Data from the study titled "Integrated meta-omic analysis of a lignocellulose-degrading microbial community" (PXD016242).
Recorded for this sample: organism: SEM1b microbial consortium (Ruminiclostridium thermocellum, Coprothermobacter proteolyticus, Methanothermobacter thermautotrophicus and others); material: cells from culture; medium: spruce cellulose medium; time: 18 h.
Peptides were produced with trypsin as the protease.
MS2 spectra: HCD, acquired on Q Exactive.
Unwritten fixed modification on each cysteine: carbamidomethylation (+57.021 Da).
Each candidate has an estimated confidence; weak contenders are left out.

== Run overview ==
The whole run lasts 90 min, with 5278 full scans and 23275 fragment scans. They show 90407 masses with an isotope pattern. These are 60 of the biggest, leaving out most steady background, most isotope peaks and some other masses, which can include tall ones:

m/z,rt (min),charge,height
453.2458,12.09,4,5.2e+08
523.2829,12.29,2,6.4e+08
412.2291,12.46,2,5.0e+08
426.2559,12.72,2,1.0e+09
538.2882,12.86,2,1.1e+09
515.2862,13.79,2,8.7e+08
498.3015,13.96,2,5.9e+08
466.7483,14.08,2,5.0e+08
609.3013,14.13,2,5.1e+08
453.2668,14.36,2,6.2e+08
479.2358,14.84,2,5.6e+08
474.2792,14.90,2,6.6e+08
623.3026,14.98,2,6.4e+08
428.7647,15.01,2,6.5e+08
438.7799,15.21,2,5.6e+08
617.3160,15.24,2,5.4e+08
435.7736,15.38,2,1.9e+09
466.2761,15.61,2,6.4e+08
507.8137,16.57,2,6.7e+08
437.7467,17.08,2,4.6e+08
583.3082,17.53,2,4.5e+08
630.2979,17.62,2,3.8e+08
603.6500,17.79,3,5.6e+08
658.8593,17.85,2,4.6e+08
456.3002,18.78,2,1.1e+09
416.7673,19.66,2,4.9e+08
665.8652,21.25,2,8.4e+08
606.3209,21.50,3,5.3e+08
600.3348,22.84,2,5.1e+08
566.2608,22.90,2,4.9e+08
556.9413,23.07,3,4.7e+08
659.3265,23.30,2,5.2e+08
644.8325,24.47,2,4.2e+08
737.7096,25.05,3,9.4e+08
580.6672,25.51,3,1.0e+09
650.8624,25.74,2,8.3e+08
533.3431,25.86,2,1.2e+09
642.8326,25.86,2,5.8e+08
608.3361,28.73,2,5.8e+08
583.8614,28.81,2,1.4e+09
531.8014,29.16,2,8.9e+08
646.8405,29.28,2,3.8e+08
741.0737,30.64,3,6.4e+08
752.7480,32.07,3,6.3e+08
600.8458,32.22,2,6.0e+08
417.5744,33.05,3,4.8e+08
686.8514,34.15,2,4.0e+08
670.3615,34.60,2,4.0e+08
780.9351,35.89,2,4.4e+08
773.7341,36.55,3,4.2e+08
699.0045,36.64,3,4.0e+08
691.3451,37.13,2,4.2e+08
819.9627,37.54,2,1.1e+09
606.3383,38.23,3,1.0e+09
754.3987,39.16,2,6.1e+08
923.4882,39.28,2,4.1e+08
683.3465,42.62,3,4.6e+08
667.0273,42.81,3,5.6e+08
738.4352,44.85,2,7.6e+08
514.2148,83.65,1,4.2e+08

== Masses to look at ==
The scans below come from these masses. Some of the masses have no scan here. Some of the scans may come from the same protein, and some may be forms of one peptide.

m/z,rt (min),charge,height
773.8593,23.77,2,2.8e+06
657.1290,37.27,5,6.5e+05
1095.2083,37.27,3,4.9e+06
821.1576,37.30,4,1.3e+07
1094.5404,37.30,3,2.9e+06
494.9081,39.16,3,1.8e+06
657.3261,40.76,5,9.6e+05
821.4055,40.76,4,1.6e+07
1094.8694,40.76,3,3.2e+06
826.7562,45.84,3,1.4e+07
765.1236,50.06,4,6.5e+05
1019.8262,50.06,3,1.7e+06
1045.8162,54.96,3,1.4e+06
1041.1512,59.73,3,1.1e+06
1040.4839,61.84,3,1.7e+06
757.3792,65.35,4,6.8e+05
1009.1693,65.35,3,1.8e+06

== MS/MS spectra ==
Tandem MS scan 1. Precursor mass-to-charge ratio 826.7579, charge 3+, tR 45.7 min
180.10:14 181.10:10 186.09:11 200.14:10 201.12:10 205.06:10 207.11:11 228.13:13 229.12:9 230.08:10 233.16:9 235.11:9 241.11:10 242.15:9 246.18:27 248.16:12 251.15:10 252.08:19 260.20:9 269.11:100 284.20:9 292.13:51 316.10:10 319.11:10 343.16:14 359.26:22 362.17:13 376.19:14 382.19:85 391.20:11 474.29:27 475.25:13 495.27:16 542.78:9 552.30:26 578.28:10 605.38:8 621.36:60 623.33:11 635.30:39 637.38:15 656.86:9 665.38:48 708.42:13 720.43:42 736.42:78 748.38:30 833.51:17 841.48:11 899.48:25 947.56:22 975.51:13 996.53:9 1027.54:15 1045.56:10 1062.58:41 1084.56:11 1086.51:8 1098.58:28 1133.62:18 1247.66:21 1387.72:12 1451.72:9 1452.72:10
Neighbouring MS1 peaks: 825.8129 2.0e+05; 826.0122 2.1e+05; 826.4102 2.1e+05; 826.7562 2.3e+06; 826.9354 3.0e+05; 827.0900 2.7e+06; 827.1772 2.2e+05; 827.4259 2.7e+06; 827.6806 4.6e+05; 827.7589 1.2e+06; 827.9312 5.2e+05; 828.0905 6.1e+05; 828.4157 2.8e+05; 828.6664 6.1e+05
Candidate sequences: {"MHLLGLAYQGM[+15.9949]NADNLVFDLVK": 0.99}
Assigned peaks:
246.18 y2+
359.26 y3+
474.29 y4+
621.36 y5+
720.43 y6+
833.51 y7+
947.56 y8+
1062.58 y9+
1133.62 y10+
1247.66 y11+
1451.72 y13+
269.11 b2+
382.19 b3+
495.27 b4+
552.30 b5+
665.38 b6+
736.42 b7+
899.48 b8+
1027.54 b9+
1084.56 b10+
542.78 b10++
1045.56 y9-NH3+
1387.72 y13-CH4SO+
241.11 a2+
637.38 a6+
708.42 a7+
186.09 internal-QG
200.14 internal-NL-CO
201.12 internal-DL-CO
205.06 internal-GM[+15.9949]
207.11 internal-AY-CO
228.13 internal-NL
229.12 internal-DL
230.08 internal-DN
235.11 internal-AY
242.15 internal-GLA
251.15 internal-HL
284.20 internal-LLG
292.13 internal-YQ
319.11 internal-GM[+15.9949]N
343.16 internal-DNL
362.17 internal-VFD
376.19 internal-FDL
475.25 internal-LVFD
1452.72 y13+ isotope

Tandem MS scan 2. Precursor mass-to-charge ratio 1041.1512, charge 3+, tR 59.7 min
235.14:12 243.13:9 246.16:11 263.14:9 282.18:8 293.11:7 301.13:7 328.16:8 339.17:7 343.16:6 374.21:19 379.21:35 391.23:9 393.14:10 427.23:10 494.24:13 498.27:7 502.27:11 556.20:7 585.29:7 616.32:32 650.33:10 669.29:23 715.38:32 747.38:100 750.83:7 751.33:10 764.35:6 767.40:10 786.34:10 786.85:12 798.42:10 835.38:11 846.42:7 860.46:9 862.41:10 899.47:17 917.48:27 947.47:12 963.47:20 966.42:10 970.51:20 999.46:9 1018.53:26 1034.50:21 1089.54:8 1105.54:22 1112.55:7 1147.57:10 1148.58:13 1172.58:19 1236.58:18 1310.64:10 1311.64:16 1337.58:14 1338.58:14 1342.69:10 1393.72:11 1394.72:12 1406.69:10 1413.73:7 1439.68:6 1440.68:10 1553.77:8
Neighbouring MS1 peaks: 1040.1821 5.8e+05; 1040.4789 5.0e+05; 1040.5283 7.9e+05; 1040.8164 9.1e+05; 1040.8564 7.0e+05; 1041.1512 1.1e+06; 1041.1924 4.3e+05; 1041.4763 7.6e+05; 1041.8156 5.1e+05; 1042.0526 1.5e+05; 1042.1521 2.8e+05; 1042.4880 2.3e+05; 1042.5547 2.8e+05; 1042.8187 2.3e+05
Candidate sequences: {"VYGTDDLAMWNAYAAAGLMAATM[+15.9949]VNQGAAR with an M+2 precursor": 0.99}
Assigned peaks:
246.16 y2+
374.21 y4+
502.27 y5+
616.32 y6+
715.38 y7+
862.41 y8+
963.47 y9+
1034.50 y10+
1105.54 y11+
1236.58 y12+
1406.69 y14+
263.14 b2+
764.35 b7+
835.38 b8+
966.42 b9+
1337.58 b12+
798.42 y8-CH4SO+
899.47 y9-CH4SO+
970.51 y10-CH4SO+
1172.58 y12-CH4SO+
1342.69 y14-CH4SO+
1413.73 y15-CH4SO+
235.14 a2+
328.16 internal-QGAA
1338.58 b12+ isotope

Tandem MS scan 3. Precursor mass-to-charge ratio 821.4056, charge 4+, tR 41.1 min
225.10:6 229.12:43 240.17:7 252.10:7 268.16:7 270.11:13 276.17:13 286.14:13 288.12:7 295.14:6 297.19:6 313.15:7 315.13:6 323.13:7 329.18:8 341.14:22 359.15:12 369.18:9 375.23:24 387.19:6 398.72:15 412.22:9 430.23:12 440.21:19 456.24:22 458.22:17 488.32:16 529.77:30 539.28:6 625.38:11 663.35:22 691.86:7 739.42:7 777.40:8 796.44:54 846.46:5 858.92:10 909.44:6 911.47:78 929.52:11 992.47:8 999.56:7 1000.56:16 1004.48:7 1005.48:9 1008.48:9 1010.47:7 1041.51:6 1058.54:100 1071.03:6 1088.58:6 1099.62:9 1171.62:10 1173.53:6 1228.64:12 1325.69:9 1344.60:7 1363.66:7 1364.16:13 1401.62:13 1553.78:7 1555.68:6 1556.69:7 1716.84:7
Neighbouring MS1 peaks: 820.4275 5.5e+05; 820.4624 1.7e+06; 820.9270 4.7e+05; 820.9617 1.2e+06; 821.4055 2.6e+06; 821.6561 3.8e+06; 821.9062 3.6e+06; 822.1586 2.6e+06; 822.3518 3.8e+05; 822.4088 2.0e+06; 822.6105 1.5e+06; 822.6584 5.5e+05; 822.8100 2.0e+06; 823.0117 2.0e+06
Candidate sequences: {"VEGTAVGFSFFSHSIYGGGGPGIFN[+0.9840]GNHIVTR": 0.99}
Assigned peaks:
276.17 y2+
375.23 y3+
488.32 y4+
625.38 y5+
739.42 y6+
796.44 y7+
398.72 y7++
911.47 y8+
456.24 y8++
1058.54 y9+
529.77 y9++
1171.62 y10+
1228.64 y11+
1325.69 y12+
663.35 y12++
691.86 y13++
1553.78 y16+
777.40 y16++
1716.84 y17+
858.92 y17++
1071.03 y21++
1363.66 y26++
909.44 y26+++
229.12 b2+
286.14 b3+
387.19 b4+
458.22 b5+
1041.51 y9-NH3+
369.18 b4-H2O+
440.21 b5-H2O+
539.28 b6-H2O+
430.23 a5+
225.10 internal-SH
268.16 internal-PGI
270.11 internal-EGT-H2O
288.12 internal-EGT
329.18 internal-GTAV
359.15 internal-EGTA
1364.16 y26++ isotope

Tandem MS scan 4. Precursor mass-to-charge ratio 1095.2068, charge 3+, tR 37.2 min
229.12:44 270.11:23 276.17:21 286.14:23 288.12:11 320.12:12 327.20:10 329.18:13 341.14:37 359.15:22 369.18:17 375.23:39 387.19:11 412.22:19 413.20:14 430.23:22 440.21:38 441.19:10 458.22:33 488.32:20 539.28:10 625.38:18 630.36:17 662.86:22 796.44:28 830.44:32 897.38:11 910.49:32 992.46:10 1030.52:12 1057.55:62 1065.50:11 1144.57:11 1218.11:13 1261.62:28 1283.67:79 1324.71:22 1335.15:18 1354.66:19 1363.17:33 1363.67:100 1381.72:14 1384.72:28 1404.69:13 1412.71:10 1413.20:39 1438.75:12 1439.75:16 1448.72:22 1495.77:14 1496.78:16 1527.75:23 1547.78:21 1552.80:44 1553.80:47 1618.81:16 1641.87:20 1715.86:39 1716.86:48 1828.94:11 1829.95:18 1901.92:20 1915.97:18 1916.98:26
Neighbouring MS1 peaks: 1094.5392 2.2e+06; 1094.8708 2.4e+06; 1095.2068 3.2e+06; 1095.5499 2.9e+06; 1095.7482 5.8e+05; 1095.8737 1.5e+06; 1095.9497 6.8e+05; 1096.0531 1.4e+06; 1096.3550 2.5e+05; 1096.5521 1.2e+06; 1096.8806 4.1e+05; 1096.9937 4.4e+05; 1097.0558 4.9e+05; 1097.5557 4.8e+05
Candidate sequences: {"VEGTAVGFSFFSHSIYGGGGPGIFNGNHIVTR with an M+2 precursor": 0.99}
Assigned peaks:
276.17 y2+
375.23 y3+
488.32 y4+
625.38 y5+
796.44 y7+
910.49 y8+
1057.55 y9+
1324.71 y12+
662.86 y12++
1381.72 y13+
1438.75 y14+
1495.77 y15+
1552.80 y16+
1715.86 y17+
1828.94 y18+
1915.97 y19+
1363.17 y26++
1412.71 y27++
229.12 b2+
286.14 b3+
387.19 b4+
458.22 b5+
1354.66 y26-NH3++
369.18 b4-H2O+
440.21 b5-H2O+
539.28 b6-H2O+
430.23 a5+
270.11 internal-EGT-H2O
288.12 internal-EGT
329.18 internal-GTAV
359.15 internal-EGTA
1363.67 y26++ isotope
1413.20 y27++ isotope
1439.75 y14+ isotope
1496.78 y15+ isotope
1553.80 y16+ isotope
1716.86 y17+ isotope
1829.95 y18+ isotope
1916.98 y19+ isotope

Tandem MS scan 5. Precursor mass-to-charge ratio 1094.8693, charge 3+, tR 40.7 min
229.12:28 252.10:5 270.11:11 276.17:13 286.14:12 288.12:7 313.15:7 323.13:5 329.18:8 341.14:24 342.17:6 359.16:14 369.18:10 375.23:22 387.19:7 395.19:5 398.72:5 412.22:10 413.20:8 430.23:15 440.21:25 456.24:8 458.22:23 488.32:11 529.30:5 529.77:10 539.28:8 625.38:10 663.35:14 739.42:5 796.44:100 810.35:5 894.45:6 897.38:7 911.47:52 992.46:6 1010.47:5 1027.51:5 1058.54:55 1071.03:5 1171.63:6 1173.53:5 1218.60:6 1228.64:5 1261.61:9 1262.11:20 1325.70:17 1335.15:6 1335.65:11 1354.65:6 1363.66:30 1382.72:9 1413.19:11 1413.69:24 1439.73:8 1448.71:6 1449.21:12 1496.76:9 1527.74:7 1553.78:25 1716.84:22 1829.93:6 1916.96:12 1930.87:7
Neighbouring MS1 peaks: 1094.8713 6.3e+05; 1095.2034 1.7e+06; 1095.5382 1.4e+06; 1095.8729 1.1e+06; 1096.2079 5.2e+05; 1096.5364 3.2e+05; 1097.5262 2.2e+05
The same neutral mass as scan 3, at another charge and at about the same time. Recurring here: that scan's y10+, y11+, y12+, y12++, y16+, y17+, y21++ and y26++.
Candidate sequences: {"VEGTAVGFSFFSHSIYGGGGPGIFN[+0.9840]GNHIVTR": 0.99}
Assigned peaks:
276.17 y2+
375.23 y3+
488.32 y4+
625.38 y5+
739.42 y6+
796.44 y7+
398.72 y7++
911.47 y8+
456.24 y8++
1058.54 y9+
529.77 y9++
1171.63 y10+
1228.64 y11+
1325.70 y12+
663.35 y12++
1382.72 y13+
1439.73 y14+
1496.76 y15+
1553.78 y16+
1716.84 y17+
1829.93 y18+
1916.96 y19+
1027.51 y20++
1071.03 y21++
1261.61 y24++
1335.15 y25++
1363.66 y26++
1413.19 y27++
1448.71 y28++
1527.74 y30++
229.12 b2+
286.14 b3+
387.19 b4+
458.22 b5+
894.45 y8-NH3+
1354.65 y26-H2O++
369.18 b4-H2O+
440.21 b5-H2O+
539.28 b6-H2O+
430.23 a5+
270.11 internal-EGT-H2O
288.12 internal-EGT
329.18 internal-GTAV
359.16 internal-EGTA
1262.11 y24++ isotope
1335.65 y25++ isotope
1413.69 y27++ isotope
1449.21 y28++ isotope

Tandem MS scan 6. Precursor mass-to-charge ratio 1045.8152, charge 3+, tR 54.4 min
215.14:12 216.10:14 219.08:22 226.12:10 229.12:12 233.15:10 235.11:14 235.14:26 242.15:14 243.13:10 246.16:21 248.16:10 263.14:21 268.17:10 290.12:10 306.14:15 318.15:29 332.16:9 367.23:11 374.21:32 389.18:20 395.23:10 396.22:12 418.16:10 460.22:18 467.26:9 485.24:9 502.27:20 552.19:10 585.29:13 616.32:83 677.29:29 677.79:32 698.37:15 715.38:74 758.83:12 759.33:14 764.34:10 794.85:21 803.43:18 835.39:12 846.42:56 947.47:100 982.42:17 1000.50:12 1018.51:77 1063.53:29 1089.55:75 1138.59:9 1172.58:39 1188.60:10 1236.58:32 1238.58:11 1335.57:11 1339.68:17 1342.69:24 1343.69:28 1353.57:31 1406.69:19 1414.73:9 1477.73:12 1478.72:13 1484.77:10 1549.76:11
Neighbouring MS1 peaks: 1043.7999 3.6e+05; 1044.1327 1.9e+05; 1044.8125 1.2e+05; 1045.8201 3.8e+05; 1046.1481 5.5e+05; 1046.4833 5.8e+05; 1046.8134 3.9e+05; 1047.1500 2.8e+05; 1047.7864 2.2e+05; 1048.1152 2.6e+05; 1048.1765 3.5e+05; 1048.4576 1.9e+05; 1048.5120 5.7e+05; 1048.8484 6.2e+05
Candidate sequences: {"VYGTDDLAM[+15.9949]WNAYAAAGLM[+15.9949]AATMVNQGAAR": 0.99}
Assigned peaks:
246.16 y2+
374.21 y4+
502.27 y5+
616.32 y6+
715.38 y7+
846.42 y8+
947.47 y9+
1018.51 y10+
1089.55 y11+
1236.58 y12+
1406.69 y14+
1477.73 y15+
263.14 b2+
764.34 b7+
835.39 b8+
982.42 b9+
1353.57 b12+
485.24 y5-NH3+
1000.50 y10-H2O+
1172.58 y12-CH4SO+
1342.69 y14-CH4SO+
1484.77 y16-CH4SO+
1335.57 b12-H2O+
235.14 a2+
219.08 internal-AM[+15.9949]
229.12 internal-DL
235.11 internal-AY
242.15 internal-AGL
290.12 internal-M[+15.9949]AA
306.14 internal-AYA
318.15 internal-GLM[+15.9949]
332.16 internal-LAM[+15.9949]
389.18 internal-AGLM[+15.9949]
1343.69 y14-CH4SO+ isotope
1478.72 y15+ isotope

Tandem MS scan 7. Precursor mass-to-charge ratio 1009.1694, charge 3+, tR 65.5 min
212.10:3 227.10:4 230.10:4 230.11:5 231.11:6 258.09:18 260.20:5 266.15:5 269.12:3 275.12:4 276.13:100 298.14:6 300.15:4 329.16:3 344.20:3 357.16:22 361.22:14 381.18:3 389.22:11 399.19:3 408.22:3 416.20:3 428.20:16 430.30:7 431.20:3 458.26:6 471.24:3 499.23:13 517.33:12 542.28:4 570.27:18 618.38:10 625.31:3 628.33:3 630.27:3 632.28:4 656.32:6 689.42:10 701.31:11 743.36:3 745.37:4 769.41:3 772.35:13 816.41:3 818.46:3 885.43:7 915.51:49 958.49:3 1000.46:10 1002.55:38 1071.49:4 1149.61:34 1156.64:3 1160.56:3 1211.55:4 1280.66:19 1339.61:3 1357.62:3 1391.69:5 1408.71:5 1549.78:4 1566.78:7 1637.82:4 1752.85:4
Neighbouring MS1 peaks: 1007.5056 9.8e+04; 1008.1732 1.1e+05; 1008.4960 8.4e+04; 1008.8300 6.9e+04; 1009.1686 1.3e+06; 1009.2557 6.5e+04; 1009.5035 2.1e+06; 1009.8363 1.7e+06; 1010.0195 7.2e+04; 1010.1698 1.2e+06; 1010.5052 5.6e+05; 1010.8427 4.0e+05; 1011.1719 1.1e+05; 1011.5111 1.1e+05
Candidate sequences: {"GFAIPCVAAAMALDAGTQMFSPEATSGLIK": 0.99}
Assigned peaks:
260.20 y2+
430.30 y4+
517.33 y5+
618.38 y6+
689.42 y7+
818.46 y8+
915.51 y9+
458.26 y9++
1002.55 y10+
1149.61 y11+
1280.66 y12+
1408.71 y13+
1566.78 y15+
1637.82 y16+
1752.85 y17+
276.13 b3+
389.22 b4+
745.37 b7+
816.41 b8+
958.49 b10+
1160.56 b12+
1391.69 y13-NH3+
361.22 a4+
212.10 internal-TQ-H2O
227.10 internal-PE
230.10 internal-PC-CO
230.11 internal-TQ
258.09 internal-PC
298.14 internal-PEA
300.15 internal-ALD
357.16 internal-PCV
399.19 internal-PEAT
428.20 internal-PCVA
431.20 internal-MALD
499.23 internal-PCVAA
570.27 internal-PCVAAA

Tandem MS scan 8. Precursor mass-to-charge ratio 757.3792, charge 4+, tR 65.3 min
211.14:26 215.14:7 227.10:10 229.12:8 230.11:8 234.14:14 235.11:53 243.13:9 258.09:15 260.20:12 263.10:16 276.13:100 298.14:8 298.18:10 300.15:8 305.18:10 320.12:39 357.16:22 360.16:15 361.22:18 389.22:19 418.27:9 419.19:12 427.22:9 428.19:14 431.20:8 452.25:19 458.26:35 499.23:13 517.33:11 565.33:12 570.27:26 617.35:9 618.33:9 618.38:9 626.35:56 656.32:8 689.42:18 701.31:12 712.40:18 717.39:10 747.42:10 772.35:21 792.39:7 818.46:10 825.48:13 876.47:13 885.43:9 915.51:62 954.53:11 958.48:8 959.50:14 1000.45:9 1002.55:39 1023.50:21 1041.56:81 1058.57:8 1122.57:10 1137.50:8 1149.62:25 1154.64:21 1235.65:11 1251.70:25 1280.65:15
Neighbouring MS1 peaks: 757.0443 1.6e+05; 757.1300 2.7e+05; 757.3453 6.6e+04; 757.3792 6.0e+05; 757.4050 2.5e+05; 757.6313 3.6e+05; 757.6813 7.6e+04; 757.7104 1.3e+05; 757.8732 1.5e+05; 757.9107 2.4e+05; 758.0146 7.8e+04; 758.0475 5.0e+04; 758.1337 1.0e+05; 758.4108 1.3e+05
Candidate sequences: {"GFAIPCVAAAMALDAGTQMFSPEATSGLIK with an M+1 precursor": 0.90}
Assigned peaks:
260.20 y2+
517.33 y5+
618.38 y6+
689.42 y7+
818.46 y8+
915.51 y9+
458.26 y9++
1002.55 y10+
1149.62 y11+
1280.65 y12+
276.13 b3+
389.22 b4+
958.48 b10+
361.22 a4+
230.11 internal-AGT
298.14 internal-PEA
300.15 internal-ALD
357.16 internal-PCV
428.19 internal-PCVA
431.20 internal-MALD
499.23 internal-PCVAA
570.27 internal-PCVAAA

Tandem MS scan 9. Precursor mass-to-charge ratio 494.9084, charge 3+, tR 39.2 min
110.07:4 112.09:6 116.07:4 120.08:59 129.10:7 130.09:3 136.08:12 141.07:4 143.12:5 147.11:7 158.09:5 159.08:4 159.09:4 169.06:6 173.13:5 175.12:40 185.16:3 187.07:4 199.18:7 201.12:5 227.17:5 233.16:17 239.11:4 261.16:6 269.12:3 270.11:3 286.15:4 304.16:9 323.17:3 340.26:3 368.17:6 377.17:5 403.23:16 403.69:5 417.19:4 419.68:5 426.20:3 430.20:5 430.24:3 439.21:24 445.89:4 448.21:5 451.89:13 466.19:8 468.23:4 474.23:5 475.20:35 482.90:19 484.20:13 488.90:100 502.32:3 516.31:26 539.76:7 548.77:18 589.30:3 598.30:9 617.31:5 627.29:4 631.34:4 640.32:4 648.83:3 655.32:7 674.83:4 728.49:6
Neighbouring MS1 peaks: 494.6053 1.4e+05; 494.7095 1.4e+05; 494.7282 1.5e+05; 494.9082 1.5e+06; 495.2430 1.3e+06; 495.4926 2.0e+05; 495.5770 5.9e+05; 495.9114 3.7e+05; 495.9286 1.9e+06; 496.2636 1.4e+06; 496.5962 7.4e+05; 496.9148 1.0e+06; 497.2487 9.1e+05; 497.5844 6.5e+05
Candidate sequences: {"EGTVGSVIADLVER and a calcium ion in place of two protons (+37.947 Da), position not fixed by the fragments": 0.90}
Assigned peaks:
175.12 y1+
304.16 y2+
403.23 y3+
516.31 y4+
548.77 y10++
598.30 y11++
648.83 y12++
451.89 y13+++
187.07 b2+
158.09 y1-NH3+
286.15 y2-H2O+
468.23 y8-NH3++
539.76 y10-H2O++
589.30 y11-H2O++
640.32 y12-NH3++
169.06 b2-H2O+
270.11 b3-H2O+
426.20 b5-H2O+
159.08 a2+
488.90 precursor-H2O+++
173.13 internal-TV-CO
201.12 internal-TV
112.09 immonium R-NH3

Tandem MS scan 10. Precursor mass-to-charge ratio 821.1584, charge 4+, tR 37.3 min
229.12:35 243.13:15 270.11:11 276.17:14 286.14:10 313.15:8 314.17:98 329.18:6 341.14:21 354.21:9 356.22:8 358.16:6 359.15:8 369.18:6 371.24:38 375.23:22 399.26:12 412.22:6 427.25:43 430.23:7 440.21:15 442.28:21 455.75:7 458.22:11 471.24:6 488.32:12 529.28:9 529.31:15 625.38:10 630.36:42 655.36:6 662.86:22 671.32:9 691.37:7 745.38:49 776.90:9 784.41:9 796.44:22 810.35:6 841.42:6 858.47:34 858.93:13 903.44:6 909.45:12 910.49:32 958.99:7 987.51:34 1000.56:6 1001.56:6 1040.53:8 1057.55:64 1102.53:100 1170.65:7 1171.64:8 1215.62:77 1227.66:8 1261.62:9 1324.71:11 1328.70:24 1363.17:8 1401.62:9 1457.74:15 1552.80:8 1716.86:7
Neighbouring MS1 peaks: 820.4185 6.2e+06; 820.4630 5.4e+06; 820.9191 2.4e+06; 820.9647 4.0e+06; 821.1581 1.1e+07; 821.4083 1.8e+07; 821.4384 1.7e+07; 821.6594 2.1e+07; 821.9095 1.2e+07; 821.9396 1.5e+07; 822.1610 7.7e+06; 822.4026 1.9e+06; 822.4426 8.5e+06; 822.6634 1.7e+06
Relative to scan 5, this peptide measures about 0.98 Da lighter. Shared peaks include that scan's b2+, b3+, b5+, y2+, y3+, y4+, y5+ and y7+. Moved by the same mass, divided by the ion's charge: that scan's y8+ to 910.49, y8++ to 455.75, y9+ to 1057.55, y9++ to 529.28, y10+ to 1170.65.
Candidate sequences: {"VEGTAVGFSFFSHSIYGGGGPGIFNGNHIVTR": 0.99}
Assigned peaks:
276.17 y2+
375.23 y3+
488.32 y4+
625.38 y5+
796.44 y7+
910.49 y8+
455.75 y8++
1057.55 y9+
529.28 y9++
1170.65 y10+
1227.66 y11+
1324.71 y12+
662.86 y12++
691.37 y13++
1552.80 y16+
776.90 y16++
1363.17 y26++
229.12 b2+
286.14 b3+
458.22 b5+
1040.53 y9-NH3+
369.18 b4-H2O+
440.21 b5-H2O+
430.23 a5+
329.18 internal-GTAV
359.15 internal-EGTA
1171.64 y10+ isotope
Apparently also in the isolation window: AIEILDELDTSAPVR/2 at m/z 821.44, with b3+ 314.17, y3+ 371.24, b4+ 427.25, y4+ 442.28, y6+ 630.36, b6+ 655.36, y7+ 745.38, b7+ 784.41, y8+ 858.47, y9+ 987.51, y10+ 1102.53, y11+ 1215.62, y12+ 1328.70, y13+ 1457.74

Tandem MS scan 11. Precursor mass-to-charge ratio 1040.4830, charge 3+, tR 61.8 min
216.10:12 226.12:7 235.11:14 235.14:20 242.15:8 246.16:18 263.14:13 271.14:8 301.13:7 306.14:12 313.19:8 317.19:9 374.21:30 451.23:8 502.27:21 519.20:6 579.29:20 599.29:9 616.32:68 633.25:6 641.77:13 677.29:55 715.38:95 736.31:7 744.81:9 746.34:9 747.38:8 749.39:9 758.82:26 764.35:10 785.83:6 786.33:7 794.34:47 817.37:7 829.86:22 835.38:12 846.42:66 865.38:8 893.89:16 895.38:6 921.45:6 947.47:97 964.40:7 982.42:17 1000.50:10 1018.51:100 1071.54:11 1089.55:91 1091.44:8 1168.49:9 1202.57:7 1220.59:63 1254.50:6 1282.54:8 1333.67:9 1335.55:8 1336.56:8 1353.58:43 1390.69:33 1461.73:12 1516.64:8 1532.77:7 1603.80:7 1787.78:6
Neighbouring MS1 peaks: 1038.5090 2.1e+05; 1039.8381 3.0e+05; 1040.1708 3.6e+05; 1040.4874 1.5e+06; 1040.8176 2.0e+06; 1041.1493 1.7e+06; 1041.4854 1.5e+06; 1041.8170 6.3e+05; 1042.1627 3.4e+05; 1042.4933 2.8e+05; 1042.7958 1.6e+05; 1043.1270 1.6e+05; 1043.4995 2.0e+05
Against scan 6, the neutral mass is about 16.00 Da lighter. The peaks in common include scan 6's y4+, y5+, y6+, y7+, y8+, y9+, y10+ and y11+. Moved by the same mass: that scan's y12+ to 1220.59, y14+ to 1390.69, y15+ to 1461.73.
Candidate sequences: {"VYGTDDLAM[+15.9949]WNAYAAAGLMAATMVNQGAAR": 0.99}
Assigned peaks:
246.16 y2+
317.19 y3+
374.21 y4+
502.27 y5+
616.32 y6+
715.38 y7+
846.42 y8+
947.47 y9+
1018.51 y10+
1089.55 y11+
1220.59 y12+
1333.67 y13+
1390.69 y14+
1461.73 y15+
1532.77 y16+
1603.80 y17+
263.14 b2+
764.35 b7+
835.38 b8+
982.42 b9+
1168.49 b10+
1282.54 b11+
1353.58 b12+
1516.64 b13+
599.29 y6-NH3+
1000.50 y10-H2O+
1071.54 y11-H2O+
1202.57 y12-H2O+
633.25 b6-H2O+
746.34 b7-H2O+
817.37 b8-H2O+
964.40 b9-H2O+
1335.55 b12-H2O+
1336.56 b12-NH3+
235.14 a2+
235.11 internal-AY
242.15 internal-AGL
271.14 internal-AAAG
301.13 internal-WN
306.14 internal-AYA
313.19 internal-AAGL
519.20 internal-AM[+15.9949]WN

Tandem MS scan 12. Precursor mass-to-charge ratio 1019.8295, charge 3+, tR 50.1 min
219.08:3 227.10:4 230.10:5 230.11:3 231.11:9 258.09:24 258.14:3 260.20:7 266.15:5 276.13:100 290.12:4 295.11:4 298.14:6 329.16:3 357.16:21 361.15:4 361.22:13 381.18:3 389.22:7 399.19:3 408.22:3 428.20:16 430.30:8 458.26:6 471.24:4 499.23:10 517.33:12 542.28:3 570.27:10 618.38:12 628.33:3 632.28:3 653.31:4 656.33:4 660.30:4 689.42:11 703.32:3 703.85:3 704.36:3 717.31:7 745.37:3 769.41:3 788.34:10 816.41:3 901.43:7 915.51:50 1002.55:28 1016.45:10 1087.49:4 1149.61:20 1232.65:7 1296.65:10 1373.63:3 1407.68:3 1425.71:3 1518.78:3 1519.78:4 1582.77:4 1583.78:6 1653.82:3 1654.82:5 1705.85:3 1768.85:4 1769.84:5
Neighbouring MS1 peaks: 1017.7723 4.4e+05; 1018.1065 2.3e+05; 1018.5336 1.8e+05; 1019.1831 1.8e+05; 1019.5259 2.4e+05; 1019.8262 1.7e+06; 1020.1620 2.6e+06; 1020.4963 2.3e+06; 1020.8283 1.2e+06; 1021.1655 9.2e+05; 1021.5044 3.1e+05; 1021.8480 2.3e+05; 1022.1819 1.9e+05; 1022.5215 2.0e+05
Compared with scan 7, the neutral mass is about 31.98 Da heavier. Recurring here: that scan's y4+, y5+, y6+, y7+, y9+, y9++, y10+ and y11+.
Candidate sequences: {"GFAIPCVAAAM[+15.9949]ALDAGTQM[+15.9949]FSPEATSGLIK": 0.99}
Assigned peaks:
260.20 y2+
430.30 y4+
517.33 y5+
618.38 y6+
689.42 y7+
915.51 y9+
458.26 y9++
1002.55 y10+
1149.61 y11+
1296.65 y12+
1582.77 y15+
1653.82 y16+
1768.85 y17+
276.13 b3+
389.22 b4+
745.37 b7+
816.41 b8+
1232.65 y12-CH4SO+
1407.68 y13-NH3+
703.85 y13-H2O++
1518.78 y15-CH4SO+
361.22 a4+
219.08 internal-AM[+15.9949]
227.10 internal-PE
230.10 internal-PC-CO
230.11 internal-TQ
258.09 internal-PC
258.14 internal-SGL
290.12 internal-AAM[+15.9949]
295.11 internal-M[+15.9949]F
298.14 internal-PEA
357.16 internal-PCV
361.15 internal-AAAM[+15.9949]
399.19 internal-PEAT
428.20 internal-PCVA
499.23 internal-PCVAA
570.27 internal-PCVAAA
704.36 y13-H2O++ isotope
1519.78 y15-CH4SO+ isotope
1583.78 y15+ isotope
1654.82 y16+ isotope
1769.84 y17+ isotope

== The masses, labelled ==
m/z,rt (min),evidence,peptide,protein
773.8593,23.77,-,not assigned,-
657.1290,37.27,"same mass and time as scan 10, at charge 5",VEGTAVGFSFFSHSIYGGGGPGIFNGNHIVTR,mcrB
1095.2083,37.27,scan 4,VEGTAVGFSFFSHSIYGGGGPGIFNGNHIVTR with an M+2 precursor,mcrB
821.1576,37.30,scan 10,VEGTAVGFSFFSHSIYGGGGPGIFNGNHIVTR,mcrB
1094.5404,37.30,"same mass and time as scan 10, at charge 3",VEGTAVGFSFFSHSIYGGGGPGIFNGNHIVTR,mcrB
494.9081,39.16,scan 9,EGTVGSVIADLVER with a calcium ion in place of two protons (+37.947 Da); the site is not settled,mcrB
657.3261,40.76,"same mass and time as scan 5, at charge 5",VEGTAVGFSFFSHSIYGGGGPGIFN[+0.9840]GNHIVTR,mcrB
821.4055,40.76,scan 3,VEGTAVGFSFFSHSIYGGGGPGIFN[+0.9840]GNHIVTR,mcrB
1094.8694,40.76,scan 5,VEGTAVGFSFFSHSIYGGGGPGIFN[+0.9840]GNHIVTR,mcrB
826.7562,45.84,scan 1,MHLLGLAYQGM[+15.9949]NADNLVFDLVK,mcrB
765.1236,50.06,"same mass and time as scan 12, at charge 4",GFAIPCVAAAM[+15.9949]ALDAGTQM[+15.9949]FSPEATSGLIK,mcrB
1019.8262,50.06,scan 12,GFAIPCVAAAM[+15.9949]ALDAGTQM[+15.9949]FSPEATSGLIK,mcrB
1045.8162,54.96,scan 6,VYGTDDLAM[+15.9949]WNAYAAAGLM[+15.9949]AATMVNQGAAR,mcrB
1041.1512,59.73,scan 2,VYGTDDLAMWNAYAAAGLMAATM[+15.9949]VNQGAAR with an M+2 precursor,mcrB
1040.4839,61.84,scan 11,VYGTDDLAM[+15.9949]WNAYAAAGLMAATMVNQGAAR,mcrB
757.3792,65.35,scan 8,GFAIPCVAAAMALDAGTQMFSPEATSGLIK with an M+1 precursor,mcrB
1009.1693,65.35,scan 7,GFAIPCVAAAMALDAGTQMFSPEATSGLIK,mcrB

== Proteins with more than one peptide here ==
- Scans 1, 2, 3, 4, 5, 6, 7, 8, 9, 10, 11 and 12: 5 peptides of Methyl-coenzyme M reductase I subunit beta (mcrB, O27236, Methanothermobacter thermautotrophicus). These scans cover residues 236-257, 262-275, 293-322, 352-383 and 387-416 of its 443 residues.